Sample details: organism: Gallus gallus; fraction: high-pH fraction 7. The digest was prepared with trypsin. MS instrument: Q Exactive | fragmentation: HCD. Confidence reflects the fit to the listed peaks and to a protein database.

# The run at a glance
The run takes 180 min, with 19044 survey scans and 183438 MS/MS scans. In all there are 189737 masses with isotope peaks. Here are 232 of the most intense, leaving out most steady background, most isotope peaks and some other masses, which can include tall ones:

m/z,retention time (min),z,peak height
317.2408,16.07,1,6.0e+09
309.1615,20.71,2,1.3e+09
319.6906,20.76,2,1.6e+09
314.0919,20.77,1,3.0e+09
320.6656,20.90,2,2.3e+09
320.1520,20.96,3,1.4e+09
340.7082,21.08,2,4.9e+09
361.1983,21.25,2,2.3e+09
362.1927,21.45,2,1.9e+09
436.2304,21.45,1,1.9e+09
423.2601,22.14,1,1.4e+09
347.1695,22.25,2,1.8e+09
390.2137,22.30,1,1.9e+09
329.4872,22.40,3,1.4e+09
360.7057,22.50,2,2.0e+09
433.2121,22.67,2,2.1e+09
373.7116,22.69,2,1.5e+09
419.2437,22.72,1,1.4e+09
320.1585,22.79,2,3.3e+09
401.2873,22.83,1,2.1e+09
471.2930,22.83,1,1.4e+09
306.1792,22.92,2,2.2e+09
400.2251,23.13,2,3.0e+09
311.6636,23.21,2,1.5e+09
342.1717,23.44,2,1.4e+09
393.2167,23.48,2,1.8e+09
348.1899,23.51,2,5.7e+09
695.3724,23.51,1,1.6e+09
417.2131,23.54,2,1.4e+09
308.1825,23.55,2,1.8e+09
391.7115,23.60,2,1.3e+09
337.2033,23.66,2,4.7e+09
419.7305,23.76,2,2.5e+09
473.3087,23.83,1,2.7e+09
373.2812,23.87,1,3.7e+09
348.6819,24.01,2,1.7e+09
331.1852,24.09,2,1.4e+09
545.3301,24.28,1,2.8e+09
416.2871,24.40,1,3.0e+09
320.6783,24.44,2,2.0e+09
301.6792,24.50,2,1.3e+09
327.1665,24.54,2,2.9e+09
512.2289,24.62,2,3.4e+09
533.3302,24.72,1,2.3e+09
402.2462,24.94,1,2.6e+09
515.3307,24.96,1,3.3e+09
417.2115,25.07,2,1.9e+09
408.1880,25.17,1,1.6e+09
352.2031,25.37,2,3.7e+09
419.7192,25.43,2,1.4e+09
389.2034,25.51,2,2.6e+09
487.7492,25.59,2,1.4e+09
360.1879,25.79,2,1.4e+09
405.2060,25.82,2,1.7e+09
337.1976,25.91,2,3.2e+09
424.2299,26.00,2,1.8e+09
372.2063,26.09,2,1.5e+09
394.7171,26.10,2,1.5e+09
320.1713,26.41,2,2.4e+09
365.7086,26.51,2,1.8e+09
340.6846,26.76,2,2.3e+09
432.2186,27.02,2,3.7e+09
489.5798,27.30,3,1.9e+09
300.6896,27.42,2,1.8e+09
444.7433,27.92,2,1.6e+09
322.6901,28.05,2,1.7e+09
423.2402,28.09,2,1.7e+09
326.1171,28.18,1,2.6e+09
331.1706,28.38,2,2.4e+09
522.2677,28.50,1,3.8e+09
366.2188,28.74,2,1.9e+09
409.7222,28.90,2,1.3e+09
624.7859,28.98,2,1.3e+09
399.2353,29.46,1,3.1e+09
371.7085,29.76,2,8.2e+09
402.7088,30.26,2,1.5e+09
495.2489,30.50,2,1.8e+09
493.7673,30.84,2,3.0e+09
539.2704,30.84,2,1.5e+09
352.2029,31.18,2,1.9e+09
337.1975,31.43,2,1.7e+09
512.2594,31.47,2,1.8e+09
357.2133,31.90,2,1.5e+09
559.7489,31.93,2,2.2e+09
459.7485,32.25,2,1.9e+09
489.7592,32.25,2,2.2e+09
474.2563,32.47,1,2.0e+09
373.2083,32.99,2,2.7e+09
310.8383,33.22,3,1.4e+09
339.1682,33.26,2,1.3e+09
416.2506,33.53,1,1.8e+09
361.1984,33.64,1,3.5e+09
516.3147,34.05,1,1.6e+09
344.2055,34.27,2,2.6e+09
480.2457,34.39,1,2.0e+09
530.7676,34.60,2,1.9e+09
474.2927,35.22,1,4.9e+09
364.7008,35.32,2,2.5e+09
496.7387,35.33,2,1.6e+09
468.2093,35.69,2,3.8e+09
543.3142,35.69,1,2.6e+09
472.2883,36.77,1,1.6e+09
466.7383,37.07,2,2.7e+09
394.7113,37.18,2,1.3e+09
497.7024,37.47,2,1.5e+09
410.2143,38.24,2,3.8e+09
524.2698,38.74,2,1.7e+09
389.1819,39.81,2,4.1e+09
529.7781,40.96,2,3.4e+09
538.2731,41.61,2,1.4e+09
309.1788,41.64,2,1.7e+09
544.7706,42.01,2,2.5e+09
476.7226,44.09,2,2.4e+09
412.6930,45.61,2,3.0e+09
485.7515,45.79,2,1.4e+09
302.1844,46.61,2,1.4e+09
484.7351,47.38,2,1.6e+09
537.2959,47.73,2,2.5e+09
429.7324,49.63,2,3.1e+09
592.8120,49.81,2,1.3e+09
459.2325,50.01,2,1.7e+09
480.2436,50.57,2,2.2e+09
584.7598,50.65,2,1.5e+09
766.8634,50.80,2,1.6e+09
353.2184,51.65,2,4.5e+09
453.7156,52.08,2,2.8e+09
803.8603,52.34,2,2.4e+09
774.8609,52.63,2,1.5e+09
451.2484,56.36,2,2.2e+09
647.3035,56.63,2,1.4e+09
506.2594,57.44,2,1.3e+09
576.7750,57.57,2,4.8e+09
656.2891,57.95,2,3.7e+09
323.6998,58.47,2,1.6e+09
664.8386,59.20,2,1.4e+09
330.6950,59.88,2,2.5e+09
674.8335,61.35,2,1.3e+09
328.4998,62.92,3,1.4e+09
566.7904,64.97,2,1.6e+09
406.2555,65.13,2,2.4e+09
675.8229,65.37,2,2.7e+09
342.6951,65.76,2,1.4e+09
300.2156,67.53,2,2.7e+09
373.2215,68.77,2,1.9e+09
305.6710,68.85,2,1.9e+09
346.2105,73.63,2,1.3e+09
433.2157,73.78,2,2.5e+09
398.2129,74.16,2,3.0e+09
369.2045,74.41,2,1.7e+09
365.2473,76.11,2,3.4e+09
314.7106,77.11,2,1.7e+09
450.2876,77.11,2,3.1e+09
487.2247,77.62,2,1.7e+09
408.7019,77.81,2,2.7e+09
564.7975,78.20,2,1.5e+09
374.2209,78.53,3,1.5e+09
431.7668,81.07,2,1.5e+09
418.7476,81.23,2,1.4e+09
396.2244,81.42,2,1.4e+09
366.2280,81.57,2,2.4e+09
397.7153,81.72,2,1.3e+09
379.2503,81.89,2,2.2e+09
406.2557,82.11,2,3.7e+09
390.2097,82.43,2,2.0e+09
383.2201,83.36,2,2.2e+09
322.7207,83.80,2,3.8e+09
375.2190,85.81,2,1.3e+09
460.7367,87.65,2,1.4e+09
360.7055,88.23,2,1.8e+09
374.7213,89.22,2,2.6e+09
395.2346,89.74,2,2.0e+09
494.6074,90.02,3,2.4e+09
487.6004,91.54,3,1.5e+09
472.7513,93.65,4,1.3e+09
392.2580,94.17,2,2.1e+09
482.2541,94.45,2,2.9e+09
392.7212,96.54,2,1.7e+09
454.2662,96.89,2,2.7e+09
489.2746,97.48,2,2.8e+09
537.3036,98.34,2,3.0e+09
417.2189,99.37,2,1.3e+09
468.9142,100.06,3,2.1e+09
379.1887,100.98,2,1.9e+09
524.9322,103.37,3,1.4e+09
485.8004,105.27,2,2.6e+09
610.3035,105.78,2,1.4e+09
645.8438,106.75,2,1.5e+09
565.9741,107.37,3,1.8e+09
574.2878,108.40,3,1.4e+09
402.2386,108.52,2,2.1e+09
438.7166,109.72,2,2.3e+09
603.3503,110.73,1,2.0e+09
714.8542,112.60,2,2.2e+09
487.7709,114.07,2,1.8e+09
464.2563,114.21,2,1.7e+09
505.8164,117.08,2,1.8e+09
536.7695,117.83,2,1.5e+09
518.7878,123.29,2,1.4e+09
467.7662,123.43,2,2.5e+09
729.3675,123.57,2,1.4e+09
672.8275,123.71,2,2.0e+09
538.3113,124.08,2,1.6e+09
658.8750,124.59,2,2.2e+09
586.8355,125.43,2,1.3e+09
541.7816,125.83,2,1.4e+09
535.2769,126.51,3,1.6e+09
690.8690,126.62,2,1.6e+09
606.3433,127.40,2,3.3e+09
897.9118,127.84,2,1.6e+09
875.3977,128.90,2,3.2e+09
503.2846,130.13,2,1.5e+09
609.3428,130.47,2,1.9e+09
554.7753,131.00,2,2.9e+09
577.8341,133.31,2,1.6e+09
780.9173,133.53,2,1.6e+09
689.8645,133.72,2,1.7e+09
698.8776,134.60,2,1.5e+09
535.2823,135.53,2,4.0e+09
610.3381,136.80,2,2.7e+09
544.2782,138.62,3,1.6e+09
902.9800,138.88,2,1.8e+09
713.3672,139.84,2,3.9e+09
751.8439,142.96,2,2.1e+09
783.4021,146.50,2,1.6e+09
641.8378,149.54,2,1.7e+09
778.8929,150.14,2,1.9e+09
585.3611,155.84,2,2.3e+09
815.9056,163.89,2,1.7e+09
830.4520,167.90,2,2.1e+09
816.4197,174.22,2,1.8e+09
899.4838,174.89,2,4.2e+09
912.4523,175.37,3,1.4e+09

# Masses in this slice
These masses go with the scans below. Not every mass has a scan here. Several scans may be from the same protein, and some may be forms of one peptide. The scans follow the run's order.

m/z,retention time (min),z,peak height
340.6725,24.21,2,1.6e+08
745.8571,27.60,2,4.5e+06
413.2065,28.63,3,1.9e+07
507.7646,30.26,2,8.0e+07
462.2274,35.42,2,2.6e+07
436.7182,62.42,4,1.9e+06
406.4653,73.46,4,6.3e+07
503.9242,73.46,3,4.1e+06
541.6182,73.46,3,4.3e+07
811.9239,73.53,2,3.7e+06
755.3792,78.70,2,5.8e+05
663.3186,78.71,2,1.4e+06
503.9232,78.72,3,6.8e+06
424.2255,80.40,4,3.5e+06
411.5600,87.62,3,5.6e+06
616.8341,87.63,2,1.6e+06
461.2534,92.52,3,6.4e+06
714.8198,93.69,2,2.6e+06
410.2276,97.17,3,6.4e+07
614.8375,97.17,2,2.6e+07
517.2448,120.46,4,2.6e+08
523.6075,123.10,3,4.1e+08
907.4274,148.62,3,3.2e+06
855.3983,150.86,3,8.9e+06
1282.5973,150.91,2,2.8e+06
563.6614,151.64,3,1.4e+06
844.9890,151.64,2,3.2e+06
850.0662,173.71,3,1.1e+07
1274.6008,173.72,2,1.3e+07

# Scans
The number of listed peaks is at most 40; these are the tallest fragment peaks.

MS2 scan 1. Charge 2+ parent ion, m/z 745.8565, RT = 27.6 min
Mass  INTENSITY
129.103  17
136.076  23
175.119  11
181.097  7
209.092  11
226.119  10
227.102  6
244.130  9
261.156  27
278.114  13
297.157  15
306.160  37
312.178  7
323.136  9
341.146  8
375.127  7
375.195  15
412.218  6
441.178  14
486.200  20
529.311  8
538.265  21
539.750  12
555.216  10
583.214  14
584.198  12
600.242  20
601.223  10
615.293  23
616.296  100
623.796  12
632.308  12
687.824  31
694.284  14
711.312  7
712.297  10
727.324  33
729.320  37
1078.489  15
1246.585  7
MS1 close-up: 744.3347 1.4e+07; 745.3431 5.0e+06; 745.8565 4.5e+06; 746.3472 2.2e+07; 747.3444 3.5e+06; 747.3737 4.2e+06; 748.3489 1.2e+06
Putative IDs: {"KGEEGSQHGPAPAQP isolated at M+1": "uncertain, 60%"}
Protein: SRR1 domain containing (SRRD, A0A8V0ZTH2), if the peptide is right
Ion assignments: [(226.119, "y2-H2O"), (227.102, "y2-NH3"), (244.130, "y2"), (297.157, "b3-H2O"), (412.218, "y4"), (539.750, "b11^2"), (623.796, "b13^2"), (687.824, "b14^2"), (1078.489, "b11"), (1246.585, "b13")]

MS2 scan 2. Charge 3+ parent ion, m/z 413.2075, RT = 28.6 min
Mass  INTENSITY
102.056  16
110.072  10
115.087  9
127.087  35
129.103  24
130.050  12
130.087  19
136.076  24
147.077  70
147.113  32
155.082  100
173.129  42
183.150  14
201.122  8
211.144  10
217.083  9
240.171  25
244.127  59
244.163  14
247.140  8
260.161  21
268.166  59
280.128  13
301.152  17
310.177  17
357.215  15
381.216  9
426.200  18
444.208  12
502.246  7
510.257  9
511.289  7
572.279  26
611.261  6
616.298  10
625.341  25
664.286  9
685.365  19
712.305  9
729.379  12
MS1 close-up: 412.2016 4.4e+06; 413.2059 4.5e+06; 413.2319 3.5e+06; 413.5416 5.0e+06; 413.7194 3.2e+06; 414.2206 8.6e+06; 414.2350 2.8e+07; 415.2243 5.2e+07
Putative IDs: {"EK[+57.0215]ELGNEAYK": "uncertain, 60%", "EKE[+57.0215]LGNEAYK": "outside chance, 5%"}
Protein: Stress-induced-phosphoprotein 1 (STIP1, A0A8V0X7X7), if the peptide is right
Ion assignments for the leading candidate: [(102.056, "a1"), (129.103, "y1-H2O"), (130.087, "y1-NH3"), (136.076, "imm(Y)"), (147.077, "y2-NH3^2"), (147.113, "y1"), (310.177, "y2"), (381.216, "y3"), (426.200, "b3-H2O"), (444.208, "b3"), (510.257, "y4")]

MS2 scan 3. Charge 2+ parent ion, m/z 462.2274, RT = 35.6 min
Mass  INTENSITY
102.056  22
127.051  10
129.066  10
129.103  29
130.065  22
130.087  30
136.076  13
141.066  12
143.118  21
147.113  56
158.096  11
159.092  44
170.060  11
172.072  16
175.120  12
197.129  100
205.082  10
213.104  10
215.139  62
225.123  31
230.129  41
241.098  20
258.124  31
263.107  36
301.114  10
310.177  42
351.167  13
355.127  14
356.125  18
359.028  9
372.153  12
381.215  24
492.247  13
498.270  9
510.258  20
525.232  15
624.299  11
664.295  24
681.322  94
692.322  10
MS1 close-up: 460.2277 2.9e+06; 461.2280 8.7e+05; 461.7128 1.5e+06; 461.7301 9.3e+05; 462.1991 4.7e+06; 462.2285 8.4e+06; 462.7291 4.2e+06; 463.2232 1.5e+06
Putative IDs: {"ELGNEAYK": "secure, 99%"}
Protein: Stress-induced-phosphoprotein 1 (STIP1, A0A8V0X7X7)
Ion assignments: [(102.056, "a1"), (129.103, "y1-H2O"), (130.087, "y1-NH3"), (136.076, "imm(Y)"), (147.113, "y1"), (172.072, "int(GN)"), (215.139, "a2"), (225.123, "b2-H2O"), (301.114, "int(GNE)"), (310.177, "y2"), (372.153, "int(GNEA)"), (381.215, "y3"), (492.247, "y4-H2O"), (510.258, "y4"), (525.232, "b5-H2O"), (624.299, "y5"), (664.295, "y6-NH3"), (681.322, "y6")]

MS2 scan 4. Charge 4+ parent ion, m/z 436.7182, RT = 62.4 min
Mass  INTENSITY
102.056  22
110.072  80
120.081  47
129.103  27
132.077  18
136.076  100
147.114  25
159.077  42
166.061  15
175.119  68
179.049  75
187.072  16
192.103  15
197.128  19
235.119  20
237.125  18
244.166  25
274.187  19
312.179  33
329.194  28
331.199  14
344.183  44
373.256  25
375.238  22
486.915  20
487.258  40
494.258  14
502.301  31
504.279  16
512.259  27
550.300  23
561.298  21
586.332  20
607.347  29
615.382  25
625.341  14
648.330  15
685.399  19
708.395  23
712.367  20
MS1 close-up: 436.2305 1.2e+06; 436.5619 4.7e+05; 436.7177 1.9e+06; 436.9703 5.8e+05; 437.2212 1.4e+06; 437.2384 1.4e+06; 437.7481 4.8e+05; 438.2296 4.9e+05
Putative IDs: {"DAVHFYNK[+57.0215]SLAEHR": "uncertain, 50%", "DAVH[+57.0215]FYNKSLAEHR": "outside chance, 20%"}
Protein: Stress-induced-phosphoprotein 1 (STIP1, A0A8V0X7X7), if the peptide is right
Ion assignments for the leading candidate: [(102.056, "imm(E)"), (110.072, "imm(H)"), (120.081, "imm(F)"), (136.076, "imm(Y)"), (159.077, "a2"), (175.119, "y1"), (187.072, "b2"), (312.179, "y2"), (486.915, "y11^3"), (512.259, "y4"), (625.341, "y5"), (712.367, "y6")]

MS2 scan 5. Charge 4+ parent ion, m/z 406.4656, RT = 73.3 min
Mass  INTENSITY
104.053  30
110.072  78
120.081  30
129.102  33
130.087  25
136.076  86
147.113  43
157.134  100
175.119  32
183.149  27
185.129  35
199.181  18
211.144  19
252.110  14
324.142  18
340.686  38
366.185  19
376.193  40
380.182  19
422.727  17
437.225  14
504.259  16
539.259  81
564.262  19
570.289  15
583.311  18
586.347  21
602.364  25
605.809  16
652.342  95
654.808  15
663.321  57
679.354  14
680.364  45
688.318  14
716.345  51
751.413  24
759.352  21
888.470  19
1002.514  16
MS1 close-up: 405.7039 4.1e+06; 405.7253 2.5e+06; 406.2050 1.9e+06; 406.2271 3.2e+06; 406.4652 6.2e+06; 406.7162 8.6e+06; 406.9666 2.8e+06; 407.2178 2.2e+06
Putative IDs: {"IALDAHNHVLYSNR": "secure, 99%"}
Protein: Stress-induced-phosphoprotein 1 (STIP1, A0A8V0X7X7)
Ion assignments: [(110.072, "imm(H)"), (136.076, "imm(Y)"), (157.134, "a2"), (175.119, "y1"), (185.129, "b2"), (252.110, "int(HN)"), (376.193, "y3"), (539.259, "y4"), (570.289, "y9^2"), (605.809, "y10^2"), (652.342, "y5"), (654.808, "y11-NH3^2"), (663.321, "y11^2"), (751.413, "y6"), (888.470, "y7"), (1002.514, "y8")]

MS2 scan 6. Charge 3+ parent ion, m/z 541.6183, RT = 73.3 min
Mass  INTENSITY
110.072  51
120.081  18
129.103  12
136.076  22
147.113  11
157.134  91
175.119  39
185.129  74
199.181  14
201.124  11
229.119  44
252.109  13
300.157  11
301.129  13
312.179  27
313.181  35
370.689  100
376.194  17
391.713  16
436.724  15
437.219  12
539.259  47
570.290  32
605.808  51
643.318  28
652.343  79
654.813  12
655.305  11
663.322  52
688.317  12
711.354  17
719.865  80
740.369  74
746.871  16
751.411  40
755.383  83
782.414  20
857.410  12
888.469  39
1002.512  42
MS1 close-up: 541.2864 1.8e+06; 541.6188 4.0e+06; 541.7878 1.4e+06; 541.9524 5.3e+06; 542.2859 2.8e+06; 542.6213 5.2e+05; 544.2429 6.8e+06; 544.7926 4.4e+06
The same neutral mass as scan 5, at another charge and at about the same time. The peaks in common include that scan's y4, y5, y6, y7, y8, y9^2, y10^2 and y11^2.
Putative IDs: {"IALDAHNHVLYSNR": "secure, 99%"}
Protein: Stress-induced-phosphoprotein 1 (STIP1, A0A8V0X7X7)
Ion assignments: [(110.072, "imm(H)"), (136.076, "imm(Y)"), (157.134, "a2"), (175.119, "y1"), (185.129, "b2"), (201.124, "int(LD-CO)"), (229.119, "int(LD)"), (252.109, "int(HN)"), (300.157, "int(ALD)"), (376.194, "y3"), (436.724, "b8^2"), (539.259, "y4"), (570.290, "y9^2"), (605.808, "y10^2"), (652.343, "y5"), (654.813, "y11-NH3^2"), (663.322, "y11^2"), (711.354, "y12-NH3^2"), (719.865, "y12^2"), (746.871, "y13-NH3^2"), (751.411, "y6"), (755.383, "y13^2"), (888.469, "y7"), (1002.512, "y8")]

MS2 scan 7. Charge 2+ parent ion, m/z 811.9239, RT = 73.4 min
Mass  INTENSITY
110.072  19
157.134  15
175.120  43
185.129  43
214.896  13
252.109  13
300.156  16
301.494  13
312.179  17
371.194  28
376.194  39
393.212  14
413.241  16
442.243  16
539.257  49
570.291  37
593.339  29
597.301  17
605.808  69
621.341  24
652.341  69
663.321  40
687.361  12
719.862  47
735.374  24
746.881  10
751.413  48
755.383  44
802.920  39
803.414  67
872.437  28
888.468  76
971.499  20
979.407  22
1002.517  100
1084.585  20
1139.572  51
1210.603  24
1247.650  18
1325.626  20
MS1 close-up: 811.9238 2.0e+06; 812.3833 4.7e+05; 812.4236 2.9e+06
Same neutral mass as scan 5, in a different charge state and at about the same time. Recurring here: scan 5's y4, y5, y6, y7, y8, y9^2, y10^2 and y11^2.
Putative IDs: {"IALDAHNHVLYSNR": "secure, 99%"}
Protein: Stress-induced-phosphoprotein 1 (STIP1, A0A8V0X7X7)
Ion assignments: [(110.072, "imm(H)"), (157.134, "a2"), (175.120, "y1"), (185.129, "b2"), (252.109, "int(HN)"), (300.156, "int(ALD)"), (371.194, "int(ALDA)"), (376.194, "y3"), (413.241, "b4"), (539.257, "y4"), (570.291, "y9^2"), (593.339, "a6"), (597.301, "y10-NH3^2"), (605.808, "y10^2"), (621.341, "b6"), (652.341, "y5"), (663.321, "y11^2"), (719.862, "y12^2"), (735.374, "b7"), (751.413, "y6"), (755.383, "y13^2"), (802.920, "precursor-H2O^2"), (803.414, "precursor-NH3^2"), (872.437, "b8"), (888.468, "y7"), (971.499, "b9"), (1002.517, "y8"), (1084.585, "b10"), (1139.572, "y9"), (1210.603, "y10"), (1247.650, "b11"), (1325.626, "y11")]

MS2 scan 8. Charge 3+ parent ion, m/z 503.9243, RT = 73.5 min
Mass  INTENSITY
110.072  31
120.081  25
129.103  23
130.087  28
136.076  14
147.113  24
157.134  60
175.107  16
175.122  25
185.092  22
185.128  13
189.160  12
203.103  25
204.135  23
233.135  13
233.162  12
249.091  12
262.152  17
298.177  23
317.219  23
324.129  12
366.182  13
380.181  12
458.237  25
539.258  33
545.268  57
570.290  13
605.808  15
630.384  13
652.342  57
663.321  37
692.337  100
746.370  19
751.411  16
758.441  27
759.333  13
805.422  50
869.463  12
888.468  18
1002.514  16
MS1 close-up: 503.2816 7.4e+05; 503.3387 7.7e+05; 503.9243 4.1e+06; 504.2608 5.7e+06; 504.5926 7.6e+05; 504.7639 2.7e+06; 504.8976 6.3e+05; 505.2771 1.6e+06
Against scan 6, the neutral mass is about 113.08 Da lighter. The two peak together, so the shorter may have broken off the longer in the ion source. Recurring here: scan 6's y4, y5, y6, y7, y8, y9^2, y10^2 and y11^2. Shifted by that mass, divided by the ion's charge: that scan's b8^2 to 380.181 (b7^2 here).
Putative IDs: {"ALDAHNHVLYSNR": "secure, 99%"}
Protein: Stress-induced-phosphoprotein 1 (STIP1, A0A8V0X7X7)
Ion assignments: [(110.072, "imm(H)"), (136.076, "imm(Y)"), (157.134, "a2"), (185.128, "b2"), (324.129, "int(DAH)"), (380.181, "b7^2"), (539.258, "y4"), (570.290, "y9^2"), (605.808, "y10^2"), (652.342, "y5"), (663.321, "y11^2"), (751.411, "y6"), (888.468, "y7"), (1002.514, "y8")]

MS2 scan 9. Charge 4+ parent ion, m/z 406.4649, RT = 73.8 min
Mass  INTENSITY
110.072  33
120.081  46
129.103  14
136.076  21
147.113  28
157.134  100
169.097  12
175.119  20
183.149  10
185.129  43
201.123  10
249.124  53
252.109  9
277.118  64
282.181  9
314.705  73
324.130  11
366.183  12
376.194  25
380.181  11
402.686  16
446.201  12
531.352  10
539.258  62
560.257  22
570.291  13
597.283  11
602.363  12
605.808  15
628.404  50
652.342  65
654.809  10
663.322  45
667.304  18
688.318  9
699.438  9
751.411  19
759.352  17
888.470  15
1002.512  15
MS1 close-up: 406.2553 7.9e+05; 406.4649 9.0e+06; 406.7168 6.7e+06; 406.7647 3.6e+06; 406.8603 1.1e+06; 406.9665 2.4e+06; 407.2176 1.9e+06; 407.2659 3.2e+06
Same neutral mass as scan 6, in a different charge state. Shared peaks include scan 6's y4, y5, y6, y7, y8, y9^2, y10^2 and y11^2.
Putative IDs: {"IALDAHNHVLYSNR": "secure, 99%"}
Protein: Stress-induced-phosphoprotein 1 (STIP1, A0A8V0X7X7)
Ion assignments: [(110.072, "imm(H)"), (136.076, "imm(Y)"), (157.134, "a2"), (175.119, "y1"), (185.129, "b2"), (252.109, "int(HN)"), (324.130, "int(DAH)"), (376.194, "y3"), (539.258, "y4"), (570.291, "y9^2"), (605.808, "y10^2"), (652.342, "y5"), (654.809, "y11-NH3^2"), (663.322, "y11^2"), (751.411, "y6"), (888.470, "y7"), (1002.512, "y8")]

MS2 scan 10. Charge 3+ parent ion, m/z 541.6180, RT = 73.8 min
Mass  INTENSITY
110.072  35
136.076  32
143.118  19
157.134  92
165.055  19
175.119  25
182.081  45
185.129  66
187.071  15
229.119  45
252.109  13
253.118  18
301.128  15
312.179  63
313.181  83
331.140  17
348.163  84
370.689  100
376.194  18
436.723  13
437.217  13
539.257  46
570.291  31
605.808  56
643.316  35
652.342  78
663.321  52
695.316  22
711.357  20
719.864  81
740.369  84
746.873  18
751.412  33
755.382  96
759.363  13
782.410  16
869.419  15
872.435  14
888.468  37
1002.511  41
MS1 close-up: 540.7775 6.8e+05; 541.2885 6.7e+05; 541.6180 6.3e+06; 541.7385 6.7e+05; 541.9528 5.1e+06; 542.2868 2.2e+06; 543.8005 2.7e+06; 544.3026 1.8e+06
Same precursor as scan 6. Shared peaks include that scan's y6, y7, y8, y9^2, y10^2, y11^2, y12^2 and y13^2.
Putative IDs: {"IALDAHNHVLYSNR": "secure, 99%"}
Protein: Stress-induced-phosphoprotein 1 (STIP1, A0A8V0X7X7)
Ion assignments: [(110.072, "imm(H)"), (136.076, "imm(Y)"), (157.134, "a2"), (175.119, "y1"), (185.129, "b2"), (187.071, "int(DA)"), (229.119, "int(LD)"), (252.109, "int(HN)"), (376.194, "y3"), (436.723, "b8^2"), (437.217, "int(LDAH)"), (539.257, "y4"), (570.291, "y9^2"), (605.808, "y10^2"), (652.342, "y5"), (663.321, "y11^2"), (711.357, "y12-NH3^2"), (719.864, "y12^2"), (746.873, "y13-NH3^2"), (751.412, "y6"), (755.382, "y13^2"), (872.435, "b8"), (888.468, "y7"), (1002.511, "y8")]

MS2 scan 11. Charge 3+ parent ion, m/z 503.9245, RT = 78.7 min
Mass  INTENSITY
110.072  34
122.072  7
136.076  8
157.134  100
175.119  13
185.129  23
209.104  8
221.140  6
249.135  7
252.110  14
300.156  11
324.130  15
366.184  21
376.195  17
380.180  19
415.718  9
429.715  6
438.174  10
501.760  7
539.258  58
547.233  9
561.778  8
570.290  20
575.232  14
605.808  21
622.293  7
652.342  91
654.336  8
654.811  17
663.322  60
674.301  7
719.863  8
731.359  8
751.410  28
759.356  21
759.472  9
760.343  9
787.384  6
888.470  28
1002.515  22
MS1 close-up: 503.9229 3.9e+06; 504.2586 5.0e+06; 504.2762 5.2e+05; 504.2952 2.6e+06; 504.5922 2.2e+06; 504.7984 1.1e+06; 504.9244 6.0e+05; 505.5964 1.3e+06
The same precursor as scan 8, but 5 min later. The peaks in common include that scan's y4, y5, y6, y7, y8, y9^2, y10^2 and y11^2.
Putative IDs: {"ALDAHNHVLYSNR": "secure, 99%"}
Protein: Stress-induced-phosphoprotein 1 (STIP1, A0A8V0X7X7)
Ion assignments: [(110.072, "imm(H)"), (136.076, "imm(Y)"), (157.134, "a2"), (175.119, "y1"), (185.129, "b2"), (209.104, "int(AH)"), (252.110, "int(HN)"), (300.156, "b3"), (324.130, "int(DAH)"), (376.195, "y3"), (380.180, "b7^2"), (429.715, "b8^2"), (438.174, "int(DAHN)"), (501.760, "y8^2"), (539.258, "y4"), (561.778, "y9-NH3^2"), (570.290, "y9^2"), (605.808, "y10^2"), (622.293, "b6"), (652.342, "y5"), (654.811, "y11-NH3^2"), (663.322, "y11^2"), (719.863, "y12^2"), (731.359, "a7"), (751.410, "y6"), (759.356, "b7"), (888.470, "y7"), (1002.515, "y8")]

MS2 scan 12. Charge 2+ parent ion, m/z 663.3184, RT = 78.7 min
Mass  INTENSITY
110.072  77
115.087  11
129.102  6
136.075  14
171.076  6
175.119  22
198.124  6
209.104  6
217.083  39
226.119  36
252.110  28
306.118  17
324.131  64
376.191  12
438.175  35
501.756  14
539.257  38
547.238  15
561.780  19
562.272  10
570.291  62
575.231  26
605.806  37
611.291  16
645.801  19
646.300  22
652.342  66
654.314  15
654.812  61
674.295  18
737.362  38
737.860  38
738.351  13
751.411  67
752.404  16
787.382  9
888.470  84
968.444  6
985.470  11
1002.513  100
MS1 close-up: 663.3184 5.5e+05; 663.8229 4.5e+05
Relative to scan 8, the neutral mass is about 184.13 Da lighter. Recurring here: that scan's y4, y5, y6, y7, y8, y9^2 and y10^2.
Putative IDs: {"DAHNHVLYSNR": "secure, 99%"}
Protein: Stress-induced-phosphoprotein 1 (STIP1, A0A8V0X7X7)
Ion assignments: [(110.072, "imm(H)"), (136.075, "imm(Y)"), (175.119, "y1"), (209.104, "int(AH)"), (252.110, "int(HN)"), (306.118, "b3-H2O"), (324.131, "b3"), (376.191, "y3"), (438.175, "b4"), (501.756, "y8^2"), (539.257, "y4"), (547.238, "a5"), (561.780, "y9-NH3^2"), (570.291, "y9^2"), (575.231, "b5"), (605.806, "y10^2"), (652.342, "y5"), (654.314, "precursor-H2O^2"), (654.812, "precursor-NH3^2"), (674.295, "b6"), (751.411, "y6"), (787.382, "b7"), (888.470, "y7"), (1002.513, "y8")]

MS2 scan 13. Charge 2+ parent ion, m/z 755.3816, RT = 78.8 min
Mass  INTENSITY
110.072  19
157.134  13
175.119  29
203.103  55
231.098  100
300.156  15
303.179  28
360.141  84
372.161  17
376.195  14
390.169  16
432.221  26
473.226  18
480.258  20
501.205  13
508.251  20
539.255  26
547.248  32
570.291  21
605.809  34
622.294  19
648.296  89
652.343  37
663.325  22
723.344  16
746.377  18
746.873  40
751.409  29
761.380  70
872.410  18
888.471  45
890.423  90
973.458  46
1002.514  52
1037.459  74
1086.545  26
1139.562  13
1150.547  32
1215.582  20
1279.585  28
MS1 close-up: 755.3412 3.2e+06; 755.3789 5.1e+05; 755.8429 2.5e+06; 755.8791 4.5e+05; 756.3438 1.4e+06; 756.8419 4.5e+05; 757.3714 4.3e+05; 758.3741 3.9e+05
The same neutral mass as scan 8, in a different charge state, but 5 min later. Recurring here: scan 8's y4, y5, y6, y7, y8, y9^2, y10^2 and y11^2.
Putative IDs: {"ALDAHNHVLYSNR": "secure, 99%"}
Protein: Stress-induced-phosphoprotein 1 (STIP1, A0A8V0X7X7)
Ion assignments: [(110.072, "imm(H)"), (157.134, "a2"), (175.119, "y1"), (300.156, "b3"), (376.195, "y3"), (480.258, "a5"), (508.251, "b5"), (539.255, "y4"), (570.291, "y9^2"), (605.809, "y10^2"), (622.294, "b6"), (652.343, "y5"), (663.325, "y11^2"), (746.377, "precursor-H2O^2"), (746.873, "precursor-NH3^2"), (751.409, "y6"), (888.471, "y7"), (1002.514, "y8"), (1139.562, "y9")]

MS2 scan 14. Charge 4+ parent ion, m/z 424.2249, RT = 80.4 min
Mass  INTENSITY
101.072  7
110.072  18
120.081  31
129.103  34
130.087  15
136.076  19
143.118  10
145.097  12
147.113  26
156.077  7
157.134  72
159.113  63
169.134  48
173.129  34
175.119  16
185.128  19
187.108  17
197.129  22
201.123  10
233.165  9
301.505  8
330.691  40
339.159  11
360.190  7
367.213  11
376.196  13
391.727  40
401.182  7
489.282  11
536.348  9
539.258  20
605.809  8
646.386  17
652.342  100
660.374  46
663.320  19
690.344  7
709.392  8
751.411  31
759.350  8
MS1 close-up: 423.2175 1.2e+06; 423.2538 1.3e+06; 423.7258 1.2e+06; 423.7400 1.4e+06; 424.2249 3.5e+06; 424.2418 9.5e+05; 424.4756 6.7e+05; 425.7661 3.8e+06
Compared with scan 5, this peptide measures about 71.04 Da heavier. Shared peaks include scan 5's y1, y3, y4, y5, y6, y10^2 and y11^2.
Putative IDs: {"AIALDAHNHVLYSNR": "secure, 99%"}
Protein: Stress-induced-phosphoprotein 1 (STIP1, A0A8V0X7X7)
Ion assignments: [(110.072, "imm(H)"), (136.076, "imm(Y)"), (157.134, "a2"), (175.119, "y1"), (185.128, "b2"), (376.196, "y3"), (539.258, "y4"), (605.809, "y10^2"), (652.342, "y5"), (663.320, "y11^2"), (751.411, "y6")]

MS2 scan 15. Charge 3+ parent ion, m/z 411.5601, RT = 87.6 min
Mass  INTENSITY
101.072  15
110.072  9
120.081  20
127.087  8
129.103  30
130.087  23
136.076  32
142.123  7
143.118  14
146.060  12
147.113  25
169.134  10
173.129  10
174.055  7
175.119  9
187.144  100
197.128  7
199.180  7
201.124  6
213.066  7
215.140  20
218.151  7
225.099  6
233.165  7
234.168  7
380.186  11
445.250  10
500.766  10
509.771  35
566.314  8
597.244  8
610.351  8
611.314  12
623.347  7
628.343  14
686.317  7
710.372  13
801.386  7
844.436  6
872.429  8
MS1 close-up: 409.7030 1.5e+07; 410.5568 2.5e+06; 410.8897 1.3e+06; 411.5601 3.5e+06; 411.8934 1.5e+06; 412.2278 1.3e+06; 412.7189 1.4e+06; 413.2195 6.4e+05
Putative IDs: {"TIELRPDW[+3.9949]AK": "favoured, 80%"}
Protein: Stress-induced-phosphoprotein 1 (STIP1, A0A8V0X7X7), if the peptide is right
Ion assignments: [(129.103, "y1-H2O"), (130.087, "y1-NH3"), (147.113, "y1"), (187.144, "a2"), (197.128, "b2-H2O"), (201.124, "y2-NH3"), (215.140, "b2"), (218.151, "y2"), (445.250, "y7^2"), (500.766, "y8-H2O^2"), (509.771, "y8^2"), (566.314, "y9^2")]

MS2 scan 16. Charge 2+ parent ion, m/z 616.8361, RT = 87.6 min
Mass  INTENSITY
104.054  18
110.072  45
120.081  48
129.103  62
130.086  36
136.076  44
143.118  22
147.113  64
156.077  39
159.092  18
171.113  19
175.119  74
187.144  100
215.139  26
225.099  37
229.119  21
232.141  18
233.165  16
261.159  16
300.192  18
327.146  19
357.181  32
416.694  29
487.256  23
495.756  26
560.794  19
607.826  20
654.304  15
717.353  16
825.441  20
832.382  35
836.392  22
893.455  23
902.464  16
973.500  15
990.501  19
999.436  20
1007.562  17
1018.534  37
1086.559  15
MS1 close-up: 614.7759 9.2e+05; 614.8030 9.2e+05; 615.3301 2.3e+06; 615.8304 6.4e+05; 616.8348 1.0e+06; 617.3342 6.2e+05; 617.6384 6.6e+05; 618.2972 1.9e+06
Putative IDs: {"TIELRPDW[+3.9949]AK": "outside chance, 35%"}
Protein: Stress-induced-phosphoprotein 1 (STIP1, A0A8V0X7X7), if the peptide is right
Ion assignments: [(129.103, "y1-H2O"), (130.086, "y1-NH3"), (147.113, "y1"), (159.092, "imm(W)"), (187.144, "a2"), (215.139, "b2"), (607.826, "precursor-H2O^2"), (825.441, "b7"), (1018.534, "y8"), (1086.559, "b9")]

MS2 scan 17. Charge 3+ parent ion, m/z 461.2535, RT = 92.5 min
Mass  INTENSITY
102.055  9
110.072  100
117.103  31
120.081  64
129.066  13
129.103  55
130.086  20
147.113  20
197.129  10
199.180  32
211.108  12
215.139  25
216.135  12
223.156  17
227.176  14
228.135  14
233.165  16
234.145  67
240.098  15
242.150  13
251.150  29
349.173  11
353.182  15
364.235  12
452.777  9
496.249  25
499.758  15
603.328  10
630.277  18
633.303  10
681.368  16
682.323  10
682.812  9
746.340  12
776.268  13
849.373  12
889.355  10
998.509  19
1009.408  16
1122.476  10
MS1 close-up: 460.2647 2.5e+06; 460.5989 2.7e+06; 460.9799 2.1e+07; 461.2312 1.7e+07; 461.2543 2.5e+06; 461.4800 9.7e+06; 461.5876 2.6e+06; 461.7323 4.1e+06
Putative IDs: {"LEPTFIK[+57.0215]GYTR": "uncertain, 40%"}
Protein: Stress-induced-phosphoprotein 1 (STIP1, A0A8V0X7X7), if the peptide is right
Ion assignments: [(102.055, "imm(E)"), (120.081, "imm(F)"), (215.139, "a2"), (496.249, "y4"), (681.368, "y5")]

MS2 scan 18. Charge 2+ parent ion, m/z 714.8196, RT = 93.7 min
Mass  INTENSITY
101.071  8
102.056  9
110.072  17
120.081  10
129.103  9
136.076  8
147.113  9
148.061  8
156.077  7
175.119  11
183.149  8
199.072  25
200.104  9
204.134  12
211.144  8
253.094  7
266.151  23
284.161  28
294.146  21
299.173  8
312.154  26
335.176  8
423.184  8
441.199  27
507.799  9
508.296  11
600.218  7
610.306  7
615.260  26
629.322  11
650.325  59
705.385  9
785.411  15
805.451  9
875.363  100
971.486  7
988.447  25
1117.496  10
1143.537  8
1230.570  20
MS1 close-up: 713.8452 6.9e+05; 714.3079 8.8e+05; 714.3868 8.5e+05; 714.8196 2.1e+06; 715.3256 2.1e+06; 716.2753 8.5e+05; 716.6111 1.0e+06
Putative IDs: {"VDPELM[+15.9949]HEEEGK": "uncertain, 60%"}
Protein: Uncharacterized protein (A0A3B6PM79, Triticum aestivum), if the peptide is right
Ion assignments: [(102.056, "imm(E)"), (110.072, "imm(H)"), (129.103, "y1-H2O"), (147.113, "y1"), (204.134, "y2"), (284.161, "a3"), (294.146, "b3-H2O"), (312.154, "b3"), (423.184, "b4-H2O"), (441.199, "b4"), (875.363, "y7"), (988.447, "y8"), (1117.496, "y9")]

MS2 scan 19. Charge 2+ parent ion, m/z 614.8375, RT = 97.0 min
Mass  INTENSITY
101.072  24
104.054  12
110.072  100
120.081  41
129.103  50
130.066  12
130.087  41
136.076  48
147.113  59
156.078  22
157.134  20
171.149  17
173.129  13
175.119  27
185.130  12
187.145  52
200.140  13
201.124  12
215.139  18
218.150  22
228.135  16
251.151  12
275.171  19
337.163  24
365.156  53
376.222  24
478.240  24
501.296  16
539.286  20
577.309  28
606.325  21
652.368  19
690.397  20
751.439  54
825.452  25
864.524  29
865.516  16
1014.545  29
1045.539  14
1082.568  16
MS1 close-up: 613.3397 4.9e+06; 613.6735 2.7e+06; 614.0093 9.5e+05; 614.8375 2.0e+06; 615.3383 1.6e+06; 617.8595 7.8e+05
Putative IDs: {"TIELRPDWAK": "favoured, 70%"}
Protein: Stress-induced-phosphoprotein 1 (STIP1, A0A8V0X7X7), if the peptide is right
Ion assignments: [(129.103, "y1-H2O"), (130.087, "y1-NH3"), (147.113, "y1"), (187.145, "a2"), (200.140, "y2-H2O"), (201.124, "y2-NH3"), (215.139, "b2"), (218.150, "y2"), (606.325, "precursor-NH3^2"), (825.452, "b7"), (1014.545, "y8"), (1082.568, "b9")]

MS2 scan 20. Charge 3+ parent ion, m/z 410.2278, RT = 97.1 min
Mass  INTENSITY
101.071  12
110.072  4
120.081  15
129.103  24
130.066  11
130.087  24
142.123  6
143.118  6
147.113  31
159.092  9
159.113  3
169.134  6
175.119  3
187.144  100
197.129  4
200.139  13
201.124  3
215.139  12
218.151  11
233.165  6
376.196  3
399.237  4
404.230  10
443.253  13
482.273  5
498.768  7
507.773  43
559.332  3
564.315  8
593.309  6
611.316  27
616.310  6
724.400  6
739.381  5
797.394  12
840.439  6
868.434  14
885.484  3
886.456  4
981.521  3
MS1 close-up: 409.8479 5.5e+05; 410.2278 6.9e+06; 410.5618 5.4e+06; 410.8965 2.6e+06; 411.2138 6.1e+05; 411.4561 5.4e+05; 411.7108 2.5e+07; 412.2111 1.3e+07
Putative IDs: {"TIELRPDWAK": "secure, 99%"}
Protein: Stress-induced-phosphoprotein 1 (STIP1, A0A8V0X7X7)
Ion assignments: [(129.103, "y1-H2O"), (130.087, "y1-NH3"), (147.113, "y1"), (159.092, "imm(W)"), (187.144, "a2"), (197.129, "b2-H2O"), (200.139, "y2-H2O"), (201.124, "y2-NH3"), (215.139, "b2"), (218.151, "y2"), (399.237, "int(ELR)"), (404.230, "y3"), (443.253, "y7^2"), (482.273, "int(LRPD)"), (498.768, "y8-H2O^2"), (507.773, "y8^2"), (564.315, "y9^2"), (616.310, "y5")]

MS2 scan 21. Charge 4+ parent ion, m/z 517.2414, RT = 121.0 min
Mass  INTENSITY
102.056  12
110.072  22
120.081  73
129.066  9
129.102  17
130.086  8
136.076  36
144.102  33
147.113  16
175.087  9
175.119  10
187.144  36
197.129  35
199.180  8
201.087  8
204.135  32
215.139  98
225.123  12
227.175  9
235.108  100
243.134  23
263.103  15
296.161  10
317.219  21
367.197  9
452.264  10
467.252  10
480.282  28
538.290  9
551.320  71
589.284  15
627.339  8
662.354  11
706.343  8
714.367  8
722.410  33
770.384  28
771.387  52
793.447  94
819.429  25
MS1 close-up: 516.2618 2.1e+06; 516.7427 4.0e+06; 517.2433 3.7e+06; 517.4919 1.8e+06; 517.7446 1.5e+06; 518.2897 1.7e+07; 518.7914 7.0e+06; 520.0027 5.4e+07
Putative IDs: {"YSDTFNDTSIHWFPAHK": "uncertain, 60%"}
Protein: SRR1 domain containing (SRRD, A0A8V0ZTH2), if the peptide is right
Ion assignments: [(110.072, "imm(H)"), (120.081, "imm(F)"), (129.102, "y1-H2O"), (130.086, "y1-NH3"), (136.076, "imm(Y)"), (147.113, "y1"), (452.264, "y4")]

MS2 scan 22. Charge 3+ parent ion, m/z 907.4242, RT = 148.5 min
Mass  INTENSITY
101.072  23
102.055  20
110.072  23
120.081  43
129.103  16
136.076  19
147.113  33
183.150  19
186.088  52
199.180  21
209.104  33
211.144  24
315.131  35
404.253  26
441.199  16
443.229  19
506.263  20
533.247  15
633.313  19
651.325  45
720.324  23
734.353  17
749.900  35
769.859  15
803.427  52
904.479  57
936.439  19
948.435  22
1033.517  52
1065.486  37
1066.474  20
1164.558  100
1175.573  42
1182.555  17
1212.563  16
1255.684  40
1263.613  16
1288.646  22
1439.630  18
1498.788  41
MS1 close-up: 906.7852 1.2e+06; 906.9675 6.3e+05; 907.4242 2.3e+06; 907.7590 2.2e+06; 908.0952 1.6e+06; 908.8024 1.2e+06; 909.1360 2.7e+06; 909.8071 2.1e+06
Putative IDs: {"HAPPFTPGMEFSGTVMETGENVSAVK": "probable, 90%"}
Protein: Enoyl reductase (ER) domain-containing protein (LOC424430, A0A8V0YAM4)
Ion assignments: [(102.055, "imm(E)"), (110.072, "imm(H)"), (120.081, "imm(F)"), (129.103, "y1-H2O"), (147.113, "y1"), (209.104, "b2"), (404.253, "y4"), (443.229, "int(PPFT)"), (533.247, "b10^2"), (633.313, "b6-H2O"), (651.325, "b6"), (720.324, "b14-H2O^2"), (769.859, "b15-H2O^2"), (803.427, "y8"), (904.479, "y9"), (936.439, "b9"), (1033.517, "y10"), (1065.486, "b10"), (1164.558, "y11"), (1212.563, "b11"), (1263.613, "y12"), (1439.630, "b14-H2O")]

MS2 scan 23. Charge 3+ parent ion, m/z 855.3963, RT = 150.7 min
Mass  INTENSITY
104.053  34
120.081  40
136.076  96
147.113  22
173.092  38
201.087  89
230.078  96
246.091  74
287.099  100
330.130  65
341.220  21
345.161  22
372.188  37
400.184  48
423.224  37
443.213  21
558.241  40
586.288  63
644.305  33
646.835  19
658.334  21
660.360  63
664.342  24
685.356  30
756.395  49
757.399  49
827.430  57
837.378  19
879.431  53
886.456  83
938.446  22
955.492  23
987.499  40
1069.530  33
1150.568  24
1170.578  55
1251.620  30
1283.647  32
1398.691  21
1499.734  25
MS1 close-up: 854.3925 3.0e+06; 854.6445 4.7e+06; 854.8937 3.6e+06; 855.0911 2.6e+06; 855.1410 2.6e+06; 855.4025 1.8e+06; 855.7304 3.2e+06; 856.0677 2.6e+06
Putative IDs: {"AEELDPTNM[+15.9949]TYITNQAAVYFEK": "secure, 99%"}
Protein: Stress-induced-phosphoprotein 1 (STIP1, A0A8V0X7X7)
Ion assignments: [(104.053, "imm(M)"), (120.081, "imm(F)"), (136.076, "imm(Y)"), (147.113, "y1"), (173.092, "a2"), (201.087, "b2"), (330.130, "b3"), (423.224, "y3"), (443.213, "b4"), (558.241, "b5"), (586.288, "y4"), (685.356, "y5"), (756.395, "y6"), (827.430, "y7"), (955.492, "y8"), (1069.530, "y9"), (1170.578, "y10")]

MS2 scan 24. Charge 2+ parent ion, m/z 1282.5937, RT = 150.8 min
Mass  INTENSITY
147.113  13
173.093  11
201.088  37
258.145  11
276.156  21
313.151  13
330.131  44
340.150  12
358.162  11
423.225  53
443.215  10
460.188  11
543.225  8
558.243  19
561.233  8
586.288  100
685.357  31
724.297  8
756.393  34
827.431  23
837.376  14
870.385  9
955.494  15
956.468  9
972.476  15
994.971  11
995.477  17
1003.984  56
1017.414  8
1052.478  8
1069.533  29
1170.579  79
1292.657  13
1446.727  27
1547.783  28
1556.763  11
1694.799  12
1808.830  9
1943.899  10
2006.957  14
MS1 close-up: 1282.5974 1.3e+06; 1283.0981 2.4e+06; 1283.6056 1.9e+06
The same neutral mass as scan 23, at another charge and at about the same time. Shared peaks include scan 23's y3, y4, y5, y6, y7, y8, y9 and y10.
Putative IDs: {"AEELDPTNM[+15.9949]TYITNQAAVYFEK": "secure, 99%"}
Protein: Stress-induced-phosphoprotein 1 (STIP1, A0A8V0X7X7)
Ion assignments: [(147.113, "y1"), (173.093, "a2"), (201.088, "b2"), (258.145, "y2-H2O"), (276.156, "y2"), (313.151, "int(PTN)"), (330.131, "b3"), (340.150, "int(ELD-H2O)"), (358.162, "int(ELD)"), (423.225, "y3"), (443.215, "b4"), (460.188, "int(PTNM[+15.9949])"), (558.243, "b5"), (561.233, "int(PTNM[+15.9949]T)"), (586.288, "y4"), (685.357, "y5"), (724.297, "int(PTNM[+15.9949]TY)"), (756.393, "y6"), (827.431, "y7"), (870.385, "b8"), (955.494, "y8"), (994.971, "y17-H2O^2"), (995.477, "y17-NH3^2"), (1003.984, "y17^2"), (1017.414, "b9"), (1069.533, "y9"), (1170.579, "y10"), (1446.727, "y12"), (1547.783, "y13"), (1694.799, "y14"), (2006.957, "y17")]

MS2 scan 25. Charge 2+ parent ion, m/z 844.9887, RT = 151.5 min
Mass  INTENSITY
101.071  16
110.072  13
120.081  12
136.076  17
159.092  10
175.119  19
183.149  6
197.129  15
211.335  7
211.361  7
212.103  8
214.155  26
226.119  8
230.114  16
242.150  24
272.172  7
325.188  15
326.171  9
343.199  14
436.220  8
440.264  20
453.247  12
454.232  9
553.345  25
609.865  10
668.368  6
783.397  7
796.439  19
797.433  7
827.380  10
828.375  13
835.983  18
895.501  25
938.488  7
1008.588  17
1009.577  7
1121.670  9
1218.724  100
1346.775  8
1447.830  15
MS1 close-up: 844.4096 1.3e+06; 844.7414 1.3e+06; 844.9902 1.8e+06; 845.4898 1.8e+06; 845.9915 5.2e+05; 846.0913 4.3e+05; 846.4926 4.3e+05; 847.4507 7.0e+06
Putative IDs: {"QLTQPLLVQDLPAPR": "secure, 99%"}
Protein: Enoyl reductase (ER) domain-containing protein (LOC424430, A0A8V0YAM4)
Ion assignments: [(101.071, "a1"), (175.119, "y1"), (212.103, "int(TQ-H2O)"), (214.155, "a2"), (226.119, "int(QP)"), (230.114, "int(TQ)"), (242.150, "b2"), (272.172, "y2"), (325.188, "b3-H2O"), (326.171, "b3-NH3"), (343.199, "b3"), (440.264, "y4"), (453.247, "b4-H2O"), (454.232, "b4-NH3"), (553.345, "y5"), (609.865, "y11^2"), (668.368, "y6"), (796.439, "y7"), (835.983, "precursor-H2O^2"), (895.501, "y8"), (1008.588, "y9"), (1121.670, "y10"), (1218.724, "y11"), (1346.775, "b12"), (1447.830, "y13")]

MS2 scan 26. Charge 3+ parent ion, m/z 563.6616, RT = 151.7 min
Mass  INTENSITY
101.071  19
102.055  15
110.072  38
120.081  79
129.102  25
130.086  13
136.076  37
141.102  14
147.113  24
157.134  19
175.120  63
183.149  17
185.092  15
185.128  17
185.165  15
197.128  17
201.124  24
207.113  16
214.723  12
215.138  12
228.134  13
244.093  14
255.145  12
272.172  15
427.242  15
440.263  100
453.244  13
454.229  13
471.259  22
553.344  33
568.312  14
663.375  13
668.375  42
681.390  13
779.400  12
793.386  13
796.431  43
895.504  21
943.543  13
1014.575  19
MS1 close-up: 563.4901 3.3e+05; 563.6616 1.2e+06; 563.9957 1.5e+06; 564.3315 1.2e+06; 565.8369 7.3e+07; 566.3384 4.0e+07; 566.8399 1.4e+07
Same neutral mass as scan 25, in a different charge state and at about the same time. Recurring here: scan 25's y1, y2, y4, y5, y6, y7 and y8.
Putative IDs: {"QLTQPLLVQDLPAPR": "secure, 99%"}
Protein: Enoyl reductase (ER) domain-containing protein (LOC424430, A0A8V0YAM4)
Ion assignments: [(101.071, "a1"), (175.120, "y1"), (197.128, "int(LT-H2O)"), (215.138, "int(LT)"), (228.134, "int(VQ)"), (244.093, "int(QD)"), (255.145, "y2-NH3"), (272.172, "y2"), (440.263, "y4"), (453.244, "b4-H2O"), (454.229, "b4-NH3"), (471.259, "b4"), (553.344, "y5"), (568.312, "b5"), (663.375, "b6-H2O"), (668.375, "y6"), (681.390, "b6"), (779.400, "y7-NH3"), (796.431, "y7"), (895.504, "y8")]

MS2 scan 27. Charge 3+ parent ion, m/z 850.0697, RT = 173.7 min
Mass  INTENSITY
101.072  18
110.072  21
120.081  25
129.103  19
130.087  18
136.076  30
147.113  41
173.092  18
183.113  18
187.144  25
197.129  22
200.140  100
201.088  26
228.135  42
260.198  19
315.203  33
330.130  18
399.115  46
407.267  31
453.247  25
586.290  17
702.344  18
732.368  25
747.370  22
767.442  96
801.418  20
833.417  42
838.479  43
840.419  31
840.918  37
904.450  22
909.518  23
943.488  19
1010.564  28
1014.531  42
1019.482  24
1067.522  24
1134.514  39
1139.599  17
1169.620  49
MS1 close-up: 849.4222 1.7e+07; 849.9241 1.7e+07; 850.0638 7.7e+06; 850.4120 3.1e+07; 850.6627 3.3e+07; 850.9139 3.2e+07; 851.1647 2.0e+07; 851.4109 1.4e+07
Compared with scan 23, this peptide measures about 15.98 Da lighter. Shared peaks include that scan's b2, b3, y1 and y4.
Putative IDs: {"AEELDPTNMTYITNQAAVYFEK": "uncertain, 60%"}
Protein: Stress-induced-phosphoprotein 1 (STIP1, A0A8V0X7X7), if the peptide is right
Ion assignments: [(101.072, "imm(Q)"), (120.081, "imm(F)"), (129.103, "y1-H2O"), (130.087, "y1-NH3"), (136.076, "imm(Y)"), (147.113, "y1"), (173.092, "a2"), (201.088, "b2"), (330.130, "b3"), (586.290, "y4")]

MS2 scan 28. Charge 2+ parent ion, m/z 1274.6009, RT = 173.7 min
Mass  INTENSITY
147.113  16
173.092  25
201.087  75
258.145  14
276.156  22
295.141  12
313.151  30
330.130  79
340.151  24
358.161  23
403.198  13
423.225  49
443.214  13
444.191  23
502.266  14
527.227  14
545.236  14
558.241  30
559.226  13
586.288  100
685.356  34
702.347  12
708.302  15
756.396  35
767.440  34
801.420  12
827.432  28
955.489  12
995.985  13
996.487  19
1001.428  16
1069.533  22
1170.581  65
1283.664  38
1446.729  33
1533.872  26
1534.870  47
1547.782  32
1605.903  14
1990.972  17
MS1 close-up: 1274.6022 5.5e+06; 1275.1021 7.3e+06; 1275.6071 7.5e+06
Compared with scan 23, the neutral mass is about 15.98 Da lighter. The peaks in common include that scan's y3, y4, y5, y6, y7, y8, y9 and y10.
Putative IDs: {"AEELDPTNMTYITNQAAVYFEK": "secure, 99%"}
Protein: Stress-induced-phosphoprotein 1 (STIP1, A0A8V0X7X7)
Ion assignments: [(147.113, "y1"), (173.092, "a2"), (201.087, "b2"), (258.145, "y2-H2O"), (276.156, "y2"), (295.141, "int(PTN-H2O)"), (313.151, "int(PTN)"), (330.130, "b3"), (340.151, "int(ELD-H2O)"), (358.161, "int(ELD)"), (423.225, "y3"), (443.214, "b4"), (444.191, "int(PTNM)"), (545.236, "int(PTNMT)"), (558.241, "b5"), (586.288, "y4"), (685.356, "y5"), (708.302, "int(PTNMTY)"), (756.396, "y6"), (827.432, "y7"), (955.489, "y8"), (995.985, "y17^2"), (996.487, "y17^2 13C"), (1001.428, "b9"), (1069.533, "y9"), (1170.581, "y10"), (1283.664, "y11"), (1446.729, "y12"), (1547.782, "y13"), (1990.972, "y17")]

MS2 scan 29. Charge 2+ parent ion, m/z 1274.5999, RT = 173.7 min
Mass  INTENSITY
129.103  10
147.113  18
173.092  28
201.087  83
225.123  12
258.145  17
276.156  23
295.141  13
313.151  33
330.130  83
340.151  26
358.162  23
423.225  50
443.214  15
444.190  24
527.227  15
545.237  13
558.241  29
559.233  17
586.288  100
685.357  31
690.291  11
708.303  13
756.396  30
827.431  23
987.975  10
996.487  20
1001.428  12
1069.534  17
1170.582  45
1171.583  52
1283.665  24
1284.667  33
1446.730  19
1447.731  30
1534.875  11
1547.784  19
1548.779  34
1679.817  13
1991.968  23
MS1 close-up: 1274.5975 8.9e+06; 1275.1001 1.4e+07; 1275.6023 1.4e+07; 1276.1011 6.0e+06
The same precursor as scan 28 and at about the same time. Shared peaks include that scan's y5, y6, y7, y9, y10, y11, y12 and y13.
Putative IDs: {"AEELDPTNMTYITNQAAVYFEK": "secure, 99%"}
Protein: Stress-induced-phosphoprotein 1 (STIP1, A0A8V0X7X7)
Ion assignments: [(129.103, "y1-H2O"), (147.113, "y1"), (173.092, "a2"), (201.087, "b2"), (258.145, "y2-H2O"), (276.156, "y2"), (295.141, "int(PTN-H2O)"), (313.151, "int(PTN)"), (330.130, "b3"), (340.151, "int(ELD-H2O)"), (358.162, "int(ELD)"), (423.225, "y3"), (443.214, "b4"), (444.190, "int(PTNM)"), (545.237, "int(PTNMT)"), (558.241, "b5"), (586.288, "y4"), (685.357, "y5"), (708.303, "int(PTNMTY)"), (756.396, "y6"), (827.431, "y7"), (1001.428, "b9"), (1069.534, "y9"), (1170.582, "y10"), (1171.583, "y10 13C"), (1283.665, "y11"), (1284.667, "y11 13C"), (1446.730, "y12"), (1447.731, "y12 13C"), (1547.784, "y13"), (1548.779, "y13 13C")]

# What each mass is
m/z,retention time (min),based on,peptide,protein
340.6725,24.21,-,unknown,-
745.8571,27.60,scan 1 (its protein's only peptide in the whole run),KGEEGSQHGPAPAQP isolated at M+1 (uncertain),"SRRD, if the peptide is right (rests on one peptide)"
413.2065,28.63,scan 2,EK[+57.0215]ELGNEAYK (uncertain),"STIP1, if the peptide is right"
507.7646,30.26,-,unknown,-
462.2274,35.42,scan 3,ELGNEAYK,STIP1
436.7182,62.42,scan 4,DAVHFYNK[+57.0215]SLAEHR (only a guess),"STIP1, if the peptide is right"
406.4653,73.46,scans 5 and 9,IALDAHNHVLYSNR,STIP1
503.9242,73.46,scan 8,ALDAHNHVLYSNR,STIP1
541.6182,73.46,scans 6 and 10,IALDAHNHVLYSNR,STIP1
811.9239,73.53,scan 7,IALDAHNHVLYSNR,STIP1
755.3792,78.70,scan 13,ALDAHNHVLYSNR,STIP1
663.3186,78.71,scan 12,DAHNHVLYSNR,STIP1
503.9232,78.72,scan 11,ALDAHNHVLYSNR,STIP1
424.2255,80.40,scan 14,AIALDAHNHVLYSNR,STIP1
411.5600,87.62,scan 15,TIELRPDW[+3.9949]AK (uncertain),"STIP1, if the peptide is right"
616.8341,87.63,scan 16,TIELRPDW[+3.9949]AK (only a guess),"STIP1, if the peptide is right"
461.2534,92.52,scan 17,LEPTFIK[+57.0215]GYTR (only a guess),"STIP1, if the peptide is right"
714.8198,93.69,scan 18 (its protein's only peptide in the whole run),VDPELM[+15.9949]HEEEGK (uncertain),"Uncharacterized protein (A0A3B6PM79), if the peptide is right (rests on one peptide)"
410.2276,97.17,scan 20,TIELRPDWAK,STIP1
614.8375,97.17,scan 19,TIELRPDWAK (uncertain),"STIP1, if the peptide is right"
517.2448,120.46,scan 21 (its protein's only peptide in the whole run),YSDTFNDTSIHWFPAHK (uncertain),"SRRD, if the peptide is right (rests on one peptide)"
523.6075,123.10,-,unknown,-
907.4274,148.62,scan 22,HAPPFTPGMEFSGTVMETGENVSAVK,Enoyl reductase (ER) domain-containing protein (A0A8V0YAM4)
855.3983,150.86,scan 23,AEELDPTNM[+15.9949]TYITNQAAVYFEK,STIP1
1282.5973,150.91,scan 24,AEELDPTNM[+15.9949]TYITNQAAVYFEK,STIP1
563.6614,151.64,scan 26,QLTQPLLVQDLPAPR,Enoyl reductase (ER) domain-containing protein (A0A8V0YAM4)
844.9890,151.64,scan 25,QLTQPLLVQDLPAPR,Enoyl reductase (ER) domain-containing protein (A0A8V0YAM4)
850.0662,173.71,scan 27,AEELDPTNMTYITNQAAVYFEK (uncertain),"STIP1, if the peptide is right"
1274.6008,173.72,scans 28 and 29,AEELDPTNMTYITNQAAVYFEK,STIP1

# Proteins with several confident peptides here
- Scans 3, 5, 6, 7, 8, 9, 10, 11, 12, 13, 14, 20, 23, 24, 28 and 29: 7 peptides of Stress-induced-phosphoprotein 1 (STIP1, A0A8V0X7X7). These scans cover residues 37-51, 71-80, 228-235 and 249-270 of its 541 residues. Scans 2, 4, 15, 16, 17, 19 and 27 may belong here too.
- Scans 22, 25 and 26: 2 peptides of Enoyl reductase (ER) domain-containing protein (LOC424430, A0A8V0YAM4). These scans cover residues 34-48 and 79-104 of its 384 residues.